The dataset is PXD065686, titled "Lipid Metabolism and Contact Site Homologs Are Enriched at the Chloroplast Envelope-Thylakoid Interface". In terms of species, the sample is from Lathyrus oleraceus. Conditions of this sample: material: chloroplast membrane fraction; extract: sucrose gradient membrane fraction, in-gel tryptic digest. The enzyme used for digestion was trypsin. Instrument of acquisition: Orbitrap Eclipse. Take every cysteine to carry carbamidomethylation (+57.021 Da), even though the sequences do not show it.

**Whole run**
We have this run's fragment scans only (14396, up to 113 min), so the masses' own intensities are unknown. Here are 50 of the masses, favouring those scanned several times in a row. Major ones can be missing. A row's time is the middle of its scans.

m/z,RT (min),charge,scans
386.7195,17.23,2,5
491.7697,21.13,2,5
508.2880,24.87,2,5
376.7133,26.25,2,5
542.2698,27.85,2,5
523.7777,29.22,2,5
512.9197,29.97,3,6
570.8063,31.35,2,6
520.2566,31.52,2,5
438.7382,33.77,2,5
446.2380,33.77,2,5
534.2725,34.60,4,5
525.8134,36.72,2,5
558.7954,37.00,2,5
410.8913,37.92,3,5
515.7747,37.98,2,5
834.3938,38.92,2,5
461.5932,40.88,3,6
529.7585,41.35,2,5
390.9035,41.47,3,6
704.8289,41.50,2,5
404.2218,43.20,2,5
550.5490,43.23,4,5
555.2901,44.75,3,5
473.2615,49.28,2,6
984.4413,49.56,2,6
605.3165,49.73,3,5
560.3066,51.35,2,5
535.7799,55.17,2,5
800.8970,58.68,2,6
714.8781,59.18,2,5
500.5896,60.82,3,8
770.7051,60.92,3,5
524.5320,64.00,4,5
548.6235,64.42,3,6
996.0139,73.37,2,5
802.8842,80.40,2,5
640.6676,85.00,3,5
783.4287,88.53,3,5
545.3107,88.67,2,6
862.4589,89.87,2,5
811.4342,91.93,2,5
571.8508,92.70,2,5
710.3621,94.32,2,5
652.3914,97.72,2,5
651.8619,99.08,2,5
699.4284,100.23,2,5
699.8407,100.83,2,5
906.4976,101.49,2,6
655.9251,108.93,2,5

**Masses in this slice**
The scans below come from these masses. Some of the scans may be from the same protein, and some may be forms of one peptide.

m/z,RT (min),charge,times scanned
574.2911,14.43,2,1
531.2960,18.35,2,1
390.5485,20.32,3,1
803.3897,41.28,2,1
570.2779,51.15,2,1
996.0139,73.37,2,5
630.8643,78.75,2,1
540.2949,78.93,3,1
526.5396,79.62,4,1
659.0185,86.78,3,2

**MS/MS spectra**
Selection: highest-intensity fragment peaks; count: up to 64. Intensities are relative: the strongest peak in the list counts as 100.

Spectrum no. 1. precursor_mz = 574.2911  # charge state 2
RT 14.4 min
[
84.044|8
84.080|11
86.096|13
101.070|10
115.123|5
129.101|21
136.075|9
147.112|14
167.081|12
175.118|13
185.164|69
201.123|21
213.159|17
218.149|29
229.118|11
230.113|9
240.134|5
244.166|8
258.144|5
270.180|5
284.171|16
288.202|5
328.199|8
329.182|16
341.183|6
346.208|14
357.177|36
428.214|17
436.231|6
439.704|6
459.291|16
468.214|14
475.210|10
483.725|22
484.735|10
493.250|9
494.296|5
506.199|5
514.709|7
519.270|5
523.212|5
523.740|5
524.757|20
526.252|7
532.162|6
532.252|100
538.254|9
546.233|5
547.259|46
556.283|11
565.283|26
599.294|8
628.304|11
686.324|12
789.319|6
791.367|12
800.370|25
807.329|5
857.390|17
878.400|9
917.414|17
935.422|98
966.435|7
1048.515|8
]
Candidate sequences:
1) VLGSYNTEHK	0.99
Protein: 4a-hydroxytetrahydrobiopterin dehydratase (KIW84_061359, A0A9D4W4U8)
Marked peaks: 84.044 is imm. E-H2O, 84.080 is imm. K-NH3, 86.096 is imm. L/I, 129.101 is y(1)-H2O, 136.075 is imm. Y, 147.112 is y(1), 185.164 is a(2), 213.159 is b(2), 240.134 is internal-LGS-H2O, 258.144 is internal-LGS, 270.180 is b(3), 284.171 is y(2), 439.704 is y(7)++, 468.214 is y(8)++, 524.757 is y(9)++, 565.283 is prec-H2O++, 628.304 is y(5), 791.367 is y(6), 878.400 is y(7), 917.414 is y(8)-H2O, 935.422 is y(8), 1048.515 is y(9)

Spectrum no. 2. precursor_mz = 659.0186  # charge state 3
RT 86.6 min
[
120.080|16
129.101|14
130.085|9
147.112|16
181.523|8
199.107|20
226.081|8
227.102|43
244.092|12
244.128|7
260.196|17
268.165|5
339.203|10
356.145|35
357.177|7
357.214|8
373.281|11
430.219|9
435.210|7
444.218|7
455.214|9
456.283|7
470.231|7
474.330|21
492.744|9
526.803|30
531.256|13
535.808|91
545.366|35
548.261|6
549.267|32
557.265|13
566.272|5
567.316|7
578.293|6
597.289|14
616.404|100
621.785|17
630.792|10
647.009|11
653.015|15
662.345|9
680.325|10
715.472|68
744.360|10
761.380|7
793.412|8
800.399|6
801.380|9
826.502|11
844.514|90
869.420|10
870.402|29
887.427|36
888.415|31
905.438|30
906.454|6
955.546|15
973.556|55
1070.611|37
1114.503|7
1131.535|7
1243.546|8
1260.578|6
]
Candidate sequences:
1) QDIKEFGSPEEVAATLIK	0.99
Protein: PsbP C-terminal domain-containing protein (KIW84_035609, A0A9D4Y203)
Marked peaks: 120.080 is imm. F, 129.101 is y(1)-H2O, 130.085 is y(1)-NH3, 147.112 is y(1), 199.107 is internal-PE-CO, 226.081 is b(2)-H2O, 227.102 is internal-PE, 244.092 is b(2), 244.128 is internal-AAT, 260.196 is y(2), 356.145 is internal-PEE, 357.177 is b(3), 357.214 is internal-DIK, 373.281 is y(3), 444.218 is b(8)-H2O++, 455.214 is internal-PEEV, 474.330 is y(4), 492.744 is b(9)-H2O++, 526.803 is y(10)-H2O++, 535.808 is y(10)++, 545.366 is y(5), 557.265 is b(10)-H2O++, 566.272 is b(10)++, 597.289 is b(5)-NH3, 616.404 is y(6), 621.785 is b(11)-H2O++, 630.792 is b(11)++, 653.015 is prec-H2O+++, 680.325 is b(12)++, 715.472 is y(7), 744.360 is b(6)-NH3, 761.380 is b(6), 800.399 is b(7)-H2O, 801.380 is b(7)-NH3, 826.502 is y(8)-H2O, 844.514 is y(8), 887.427 is b(8)-H2O, 888.415 is b(8)-NH3, 905.438 is b(8), 906.454 is b(17)-NH3++, 955.546 is y(9)-H2O, 973.556 is y(9), 1070.611 is y(10), 1114.503 is b(10)-NH3, 1131.535 is b(10), 1243.546 is b(11)-NH3, 1260.578 is b(11)

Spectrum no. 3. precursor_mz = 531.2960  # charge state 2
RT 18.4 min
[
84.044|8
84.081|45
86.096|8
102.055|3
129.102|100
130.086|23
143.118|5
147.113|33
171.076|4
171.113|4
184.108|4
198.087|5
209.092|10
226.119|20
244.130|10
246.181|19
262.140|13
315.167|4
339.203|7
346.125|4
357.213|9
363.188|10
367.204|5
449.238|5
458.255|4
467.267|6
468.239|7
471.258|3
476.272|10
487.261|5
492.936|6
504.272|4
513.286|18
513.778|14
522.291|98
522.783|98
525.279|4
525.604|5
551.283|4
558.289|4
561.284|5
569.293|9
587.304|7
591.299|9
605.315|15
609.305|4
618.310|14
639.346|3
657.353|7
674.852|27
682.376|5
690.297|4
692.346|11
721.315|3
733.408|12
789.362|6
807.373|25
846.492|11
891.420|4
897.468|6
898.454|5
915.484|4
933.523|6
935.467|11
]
Candidate sequences:
1) QSLKELTDK	0.99
Protein: 16 kDa subunit of oxygen evolving system of photosystem II (psbQ, Q7Y1T5)
Marked peaks: 84.044 is imm. E-H2O, 84.081 is imm. K-NH3, 86.096 is imm. L/I, 102.055 is imm. E, 129.102 is y(1)-H2O, 130.086 is y(1)-NH3, 147.113 is y(1), 198.087 is b(2)-H2O, 244.130 is y(2)-H2O, 262.140 is y(2), 363.188 is y(3), 367.204 is y(6)++, 449.238 is b(8)-H2O++, 467.267 is y(8)++, 476.272 is y(4), 522.291 is prec-H2O++, 522.783 is prec-NH3++, 569.293 is b(5)-NH3, 587.304 is y(5)-H2O, 605.315 is y(5), 682.376 is b(6)-NH3, 733.408 is y(6), 846.492 is y(7), 897.468 is b(8)-H2O, 898.454 is b(8)-NH3, 915.484 is b(8), 933.523 is y(8)
Probably mixed in: DKLNSVKDTSEEVK (3+, m/z 531.28): 246.181 is y(2), 357.213 is b(3), 471.258 is b(4), 558.289 is b(5), 591.299 is y(5), 657.353 is b(6), 692.346 is y(6), 807.373 is y(7), 935.467 is y(8)

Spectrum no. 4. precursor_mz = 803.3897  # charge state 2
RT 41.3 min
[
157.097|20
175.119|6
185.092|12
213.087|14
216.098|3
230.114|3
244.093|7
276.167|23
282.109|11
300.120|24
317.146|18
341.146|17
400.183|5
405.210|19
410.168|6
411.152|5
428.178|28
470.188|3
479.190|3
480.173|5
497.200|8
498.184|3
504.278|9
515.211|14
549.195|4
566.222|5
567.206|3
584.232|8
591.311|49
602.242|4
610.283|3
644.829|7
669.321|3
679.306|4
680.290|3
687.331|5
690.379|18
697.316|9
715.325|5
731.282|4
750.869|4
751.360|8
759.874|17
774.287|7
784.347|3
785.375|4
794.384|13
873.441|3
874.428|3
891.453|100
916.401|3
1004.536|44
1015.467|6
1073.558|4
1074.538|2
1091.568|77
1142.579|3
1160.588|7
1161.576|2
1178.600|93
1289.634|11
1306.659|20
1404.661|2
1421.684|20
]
Candidate sequences:
1) SPDQSSLSNVSVETR	0.99
Protein: Transmembrane protein (KIW84_056748, A0A9D4WZ66)
Marked peaks: 157.097 is a(2), 175.119 is y(1), 185.092 is b(2), 213.087 is internal-PD, 216.098 is internal-QS, 244.093 is internal-DQ, 276.167 is y(2), 282.109 is b(3)-H2O, 300.120 is b(3), 341.146 is internal-PDQ, 400.183 is a(4), 405.210 is y(3), 410.168 is b(4)-H2O, 411.152 is b(4)-NH3, 428.178 is b(4), 497.200 is b(5)-H2O, 498.184 is b(5)-NH3, 504.278 is y(4), 515.211 is b(5), 584.232 is b(6)-H2O, 591.311 is y(5), 602.242 is b(6), 644.829 is y(12)-H2O++, 687.331 is a(7), 690.379 is y(6), 697.316 is b(7)-H2O, 715.325 is b(7), 750.869 is y(14)-H2O++, 751.360 is y(14)-NH3++, 759.874 is y(14)++, 784.347 is b(8)-H2O, 794.384 is prec-H2O++, 873.441 is y(8)-H2O, 874.428 is y(8)-NH3, 891.453 is y(8), 916.401 is b(9), 1004.536 is y(9), 1015.467 is b(10), 1073.558 is y(10)-H2O, 1074.538 is y(10)-NH3, 1091.568 is y(10), 1160.588 is y(11)-H2O, 1161.576 is y(11)-NH3, 1178.600 is y(11), 1289.634 is y(12)-NH3, 1306.659 is y(12), 1404.661 is y(13)-NH3, 1421.684 is y(13)

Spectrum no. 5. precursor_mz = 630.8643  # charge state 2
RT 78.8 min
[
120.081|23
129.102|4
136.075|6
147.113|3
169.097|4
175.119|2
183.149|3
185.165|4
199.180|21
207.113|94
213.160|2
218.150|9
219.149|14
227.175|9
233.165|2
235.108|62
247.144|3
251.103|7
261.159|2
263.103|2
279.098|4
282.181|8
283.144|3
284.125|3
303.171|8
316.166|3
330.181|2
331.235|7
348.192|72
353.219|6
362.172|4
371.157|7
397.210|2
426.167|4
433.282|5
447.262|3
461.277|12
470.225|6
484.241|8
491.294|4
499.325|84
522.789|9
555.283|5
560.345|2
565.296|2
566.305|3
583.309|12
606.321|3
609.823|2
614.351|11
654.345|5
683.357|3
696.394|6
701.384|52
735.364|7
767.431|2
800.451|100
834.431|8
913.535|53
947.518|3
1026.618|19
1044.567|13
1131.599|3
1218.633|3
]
Candidate sequences:
1) SFLIVSDPAIAK	0.99
Protein: Protein LUTEIN DEFICIENT 5, chloroplastic (KIW84_033458, A0A9D4XWY2)
Marked peaks: 120.081 is imm. F, 129.102 is y(1)-H2O, 147.113 is y(1), 169.097 is internal-PA, 185.165 is internal-IV-CO, 199.180 is internal-LI-CO, 207.113 is a(2), 213.160 is internal-IV, 218.150 is y(2), 227.175 is internal-LI, 233.165 is internal-FL-CO, 235.108 is b(2), 261.159 is internal-FL, 282.181 is internal-PAI, 284.125 is internal-DPA, 330.181 is b(3)-H2O, 331.235 is y(3), 348.192 is b(3), 353.219 is internal-PAIA, 371.157 is internal-SDPA, 397.210 is internal-DPAI, 433.282 is a(4), 461.277 is b(4), 499.325 is y(5), 560.345 is b(5), 614.351 is y(6), 701.384 is y(7), 800.451 is y(8), 913.535 is y(9), 1026.618 is y(10)
Probably mixed in: VFDYFSSPIVEDSTKR (3+, m/z 630.65): 175.119 is y(1), 247.144 is b(2), 362.172 is b(3), 491.294 is y(4), 606.321 is y(5), 735.364 is y(6), 834.431 is y(7), 947.518 is y(8), 1044.567 is y(9), 1131.599 is y(10), 1218.633 is y(11)

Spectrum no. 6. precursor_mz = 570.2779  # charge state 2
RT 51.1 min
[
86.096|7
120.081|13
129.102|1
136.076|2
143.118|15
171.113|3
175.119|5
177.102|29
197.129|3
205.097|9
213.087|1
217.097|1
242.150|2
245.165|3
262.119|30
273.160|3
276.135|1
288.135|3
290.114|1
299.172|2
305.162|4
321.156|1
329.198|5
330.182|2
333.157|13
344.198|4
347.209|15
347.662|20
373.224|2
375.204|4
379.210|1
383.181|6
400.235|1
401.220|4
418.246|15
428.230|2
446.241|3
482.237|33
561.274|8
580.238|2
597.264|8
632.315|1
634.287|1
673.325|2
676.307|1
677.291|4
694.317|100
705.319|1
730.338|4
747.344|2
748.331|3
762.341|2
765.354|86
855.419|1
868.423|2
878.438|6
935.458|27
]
Candidate sequences:
1) GFGIAPDGSYR	0.99
Protein: Pyruvate dehydrogenase E1 component subunit alpha (KIW84_030066, A0A9D4XM73)
Marked peaks: 86.096 is imm. L/I, 120.081 is imm. F, 136.076 is imm. Y, 143.118 is internal-GI-CO, 171.113 is internal-GI, 175.119 is y(1), 177.102 is a(2), 205.097 is b(2), 213.087 is internal-PD, 242.150 is internal-GIA, 262.119 is b(3), 321.156 is y(2)-NH3, 347.209 is a(4), 347.662 is y(6)++, 375.204 is b(4), 383.181 is y(7)++, 418.246 is a(5), 428.230 is b(5)-H2O, 446.241 is b(5), 482.237 is y(4), 561.274 is prec-H2O++, 580.238 is y(5)-NH3, 597.264 is y(5), 676.307 is y(6)-H2O, 677.291 is y(6)-NH3, 694.317 is y(6), 747.344 is y(7)-H2O, 748.331 is y(7)-NH3, 765.354 is y(7), 878.438 is y(8), 935.458 is y(9)

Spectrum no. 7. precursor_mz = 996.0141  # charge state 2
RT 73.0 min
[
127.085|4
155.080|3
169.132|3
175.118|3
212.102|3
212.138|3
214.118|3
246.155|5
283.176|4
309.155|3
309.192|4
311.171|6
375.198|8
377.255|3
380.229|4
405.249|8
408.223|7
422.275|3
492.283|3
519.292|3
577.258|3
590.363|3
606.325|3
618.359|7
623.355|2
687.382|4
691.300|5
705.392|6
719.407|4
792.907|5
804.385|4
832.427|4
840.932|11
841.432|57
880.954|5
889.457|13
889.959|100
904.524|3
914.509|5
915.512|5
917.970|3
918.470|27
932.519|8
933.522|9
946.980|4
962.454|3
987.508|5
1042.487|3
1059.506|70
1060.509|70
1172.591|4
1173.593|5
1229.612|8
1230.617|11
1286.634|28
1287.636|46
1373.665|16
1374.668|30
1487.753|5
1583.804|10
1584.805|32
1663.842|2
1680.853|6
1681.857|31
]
Candidate sequences:
1) VGGPPPLSGGLPGTLNSDEAR	0.99
Protein: 16 kDa subunit of oxygen evolving system of photosystem II (psbQ, Q7Y1T5)
Marked peaks: 175.118 is y(1), 212.102 is internal-GGP, 214.118 is b(3), 246.155 is y(2), 283.176 is a(4), 309.155 is internal-GGPP, 311.171 is b(4), 375.198 is y(3), 380.229 is a(5), 405.249 is internal-PPPL, 408.223 is b(5), 492.283 is internal-PPPLS, 577.258 is y(5), 590.363 is a(7), 618.359 is b(7), 687.382 is b(8)-H2O, 691.300 is y(6), 705.392 is b(8), 804.385 is y(7), 840.932 is y(17)++, 889.457 is y(18)++, 904.524 is a(11), 914.509 is b(11)-H2O, 915.512 is b(11)-H2O 13C, 917.970 is y(19)++, 932.519 is b(11), 933.522 is b(11) 13C, 962.454 is y(9), 987.508 is prec-NH3++, 1042.487 is y(10)-NH3, 1059.506 is y(10), 1060.509 is y(10) 13C, 1172.591 is y(11), 1229.612 is y(12), 1230.617 is y(12) 13C, 1286.634 is y(13), 1373.665 is y(14), 1583.804 is y(16), 1663.842 is y(17)-NH3, 1680.853 is y(17)

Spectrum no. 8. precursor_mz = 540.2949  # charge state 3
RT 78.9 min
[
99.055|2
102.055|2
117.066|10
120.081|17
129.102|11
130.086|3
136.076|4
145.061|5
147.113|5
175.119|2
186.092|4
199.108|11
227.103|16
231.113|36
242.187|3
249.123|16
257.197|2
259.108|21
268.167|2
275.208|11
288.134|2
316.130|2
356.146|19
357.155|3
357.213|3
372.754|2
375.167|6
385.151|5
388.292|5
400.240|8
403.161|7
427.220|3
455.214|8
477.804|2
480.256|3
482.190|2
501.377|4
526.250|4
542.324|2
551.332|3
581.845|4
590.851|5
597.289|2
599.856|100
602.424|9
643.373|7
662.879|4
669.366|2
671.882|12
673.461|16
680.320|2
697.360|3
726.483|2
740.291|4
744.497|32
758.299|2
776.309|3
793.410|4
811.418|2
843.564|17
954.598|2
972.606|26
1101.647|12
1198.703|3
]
Candidate sequences:
1) EFGSPEEVAATLIKK	0.99
Protein: PsbP C-terminal domain-containing protein (KIW84_035609, A0A9D4Y203)
Marked peaks: 102.055 is a(1), 117.066 is internal-GS-CO, 120.081 is imm. F, 129.102 is y(1)-H2O, 130.086 is y(1)-NH3, 145.061 is internal-GS, 147.113 is y(1), 199.108 is internal-PE-CO, 227.103 is internal-PE, 242.187 is internal-IK, 249.123 is a(2), 257.197 is y(2)-H2O, 259.108 is b(2)-H2O, 275.208 is y(2), 316.130 is b(3)-H2O, 356.146 is internal-PEE, 357.213 is internal-AATL, 372.754 is y(7)++, 388.292 is y(3), 403.161 is b(4)-H2O, 455.214 is internal-PEEV, 477.804 is y(9)-H2O++, 501.377 is y(4), 526.250 is internal-PEEVA, 542.324 is y(10)-H2O++, 551.332 is y(10)++, 590.851 is y(11)-H2O++, 597.289 is internal-PEEVAA, 599.856 is y(11)++, 602.424 is y(5), 643.373 is y(12)++, 662.879 is y(13)-H2O++, 671.882 is y(13)++, 673.461 is y(6), 726.483 is y(7)-H2O, 744.497 is y(7), 758.299 is b(7)-H2O, 776.309 is b(7), 843.564 is y(8), 954.598 is y(9)-H2O, 972.606 is y(9), 1101.647 is y(10), 1198.703 is y(11)

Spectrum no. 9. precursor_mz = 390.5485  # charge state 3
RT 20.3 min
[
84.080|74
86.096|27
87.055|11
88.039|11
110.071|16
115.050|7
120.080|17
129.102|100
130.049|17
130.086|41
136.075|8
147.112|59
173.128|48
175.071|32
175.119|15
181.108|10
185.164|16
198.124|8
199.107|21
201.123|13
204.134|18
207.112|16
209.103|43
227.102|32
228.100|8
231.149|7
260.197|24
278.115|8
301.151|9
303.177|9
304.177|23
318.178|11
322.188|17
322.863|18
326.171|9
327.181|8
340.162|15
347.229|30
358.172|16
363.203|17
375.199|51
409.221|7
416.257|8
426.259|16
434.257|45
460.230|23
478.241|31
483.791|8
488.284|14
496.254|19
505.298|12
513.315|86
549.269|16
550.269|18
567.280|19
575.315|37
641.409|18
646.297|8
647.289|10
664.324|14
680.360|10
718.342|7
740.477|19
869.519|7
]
Candidate sequences:
1) HALSSVSIGNGK	0.99
Protein: PsbP C-terminal domain-containing protein (KIW84_035609, A0A9D4Y203)
Marked peaks: 84.080 is imm. K-NH3, 86.096 is imm. L/I, 87.055 is imm. N, 110.071 is imm. H, 129.102 is y(1)-H2O, 130.086 is y(1)-NH3, 147.112 is y(1), 181.108 is a(2), 204.134 is y(2), 209.103 is b(2), 301.151 is y(3)-NH3, 304.177 is b(3)-H2O, 318.178 is y(3), 322.188 is b(3), 358.172 is y(4)-NH3, 375.199 is y(4), 409.221 is b(4), 478.241 is b(5)-H2O, 488.284 is y(5), 496.254 is b(5), 575.315 is y(6)
Probably mixed in: KSFADNASSLK (3+, m/z 389.87): 260.197 is y(2), 347.229 is y(3), 363.203 is b(3), 505.298 is y(5), 549.269 is b(5)

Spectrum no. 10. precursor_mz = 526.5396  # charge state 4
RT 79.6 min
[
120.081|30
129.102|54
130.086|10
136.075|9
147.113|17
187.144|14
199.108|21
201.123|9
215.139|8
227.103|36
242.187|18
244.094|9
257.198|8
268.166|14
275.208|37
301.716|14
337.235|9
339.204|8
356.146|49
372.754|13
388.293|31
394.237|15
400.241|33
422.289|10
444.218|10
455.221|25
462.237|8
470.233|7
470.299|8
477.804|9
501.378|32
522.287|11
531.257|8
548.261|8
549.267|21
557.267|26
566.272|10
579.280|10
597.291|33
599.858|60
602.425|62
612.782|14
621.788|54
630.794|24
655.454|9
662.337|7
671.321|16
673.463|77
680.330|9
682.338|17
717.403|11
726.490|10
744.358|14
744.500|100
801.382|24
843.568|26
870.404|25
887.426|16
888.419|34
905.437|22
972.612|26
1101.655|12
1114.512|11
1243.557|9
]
Against scan 2, the neutral mass is about 128.10 Da heavier. Recurring here: that scan's b(2), b(8), b(10)++, b(11)++, b(12)++ and y(1). Shifted by that mass: that scan's y(2) to 388.293 (y(3) here), y(3) to 501.378 (y(4) here), y(4) to 602.425 (y(5) here), y(5) to 673.463 (y(6) here), y(6) to 744.500 (y(7) here).
Candidate sequences:
1) QDIKEFGSPEEVAATLIKK	0.99
Protein: PsbP C-terminal domain-containing protein (KIW84_035609, A0A9D4Y203)
Marked peaks: 120.081 is imm. F, 129.102 is y(1)-H2O, 130.086 is y(1)-NH3, 147.113 is y(1), 187.144 is internal-TL-CO, 199.108 is internal-PE-CO, 215.139 is internal-TL, 227.103 is internal-PE, 242.187 is internal-IK, 244.094 is b(2), 257.198 is y(2)-H2O, 275.208 is y(2), 301.716 is y(5)++, 337.235 is y(6)++, 356.146 is internal-PEE, 372.754 is y(7)++, 388.293 is y(3), 400.241 is y(11)+++, 422.289 is y(8)++, 444.218 is b(8)-H2O++, 462.237 is internal-KEFG, 477.804 is y(9)-H2O++, 501.378 is y(4), 522.287 is prec-NH3++++, 557.267 is b(10)-H2O++, 566.272 is b(10)++, 597.291 is b(5)-NH3, 599.858 is y(11)++, 602.425 is y(5), 621.788 is b(11)-H2O++, 630.794 is b(11)++, 655.454 is y(6)-H2O, 671.321 is b(12)-H2O++, 673.463 is y(6), 680.330 is b(12)++, 726.490 is y(7)-H2O, 744.358 is b(6)-NH3, 744.500 is y(7), 801.382 is b(7)-NH3, 843.568 is y(8), 887.426 is b(8)-H2O, 888.419 is b(8)-NH3, 905.437 is b(8), 972.612 is y(9), 1101.655 is y(10), 1114.512 is b(10)-NH3, 1243.557 is b(11)-NH3

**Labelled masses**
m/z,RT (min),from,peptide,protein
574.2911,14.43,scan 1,VLGSYNTEHK,4a-hydroxytetrahydrobiopterin dehydratase (A0A9D4W4U8)
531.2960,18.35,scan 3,QSLKELTDK,psbQ
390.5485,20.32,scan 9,HALSSVSIGNGK,PsbP C-terminal domain-containing protein (A0A9D4Y203)
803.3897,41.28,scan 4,SPDQSSLSNVSVETR,Transmembrane protein (A0A9D4WZ66)
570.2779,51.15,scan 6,GFGIAPDGSYR,Pyruvate dehydrogenase E1 component subunit alpha (A0A9D4XM73)
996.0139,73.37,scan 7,VGGPPPLSGGLPGTLNSDEAR,psbQ
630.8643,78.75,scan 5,SFLIVSDPAIAK,"Protein LUTEIN DEFICIENT 5, chloroplastic (A0A9D4XWY2)"
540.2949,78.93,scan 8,EFGSPEEVAATLIKK,PsbP C-terminal domain-containing protein (A0A9D4Y203)
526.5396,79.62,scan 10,QDIKEFGSPEEVAATLIKK,PsbP C-terminal domain-containing protein (A0A9D4Y203)
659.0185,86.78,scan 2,QDIKEFGSPEEVAATLIK,PsbP C-terminal domain-containing protein (A0A9D4Y203)

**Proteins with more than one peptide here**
- Scans 2, 8, 9 and 10: 4 peptides of PsbP C-terminal domain-containing protein (KIW84_035609, A0A9D4Y203). These scans cover residues 139-157 and 196-207 of its 239 residues.
- Scans 3 and 7: 2 peptides of 16 kDa subunit of oxygen evolving system of photosystem II (psbQ, Q7Y1T5). These scans cover residues 93-113 and 187-195 of its 234 residues.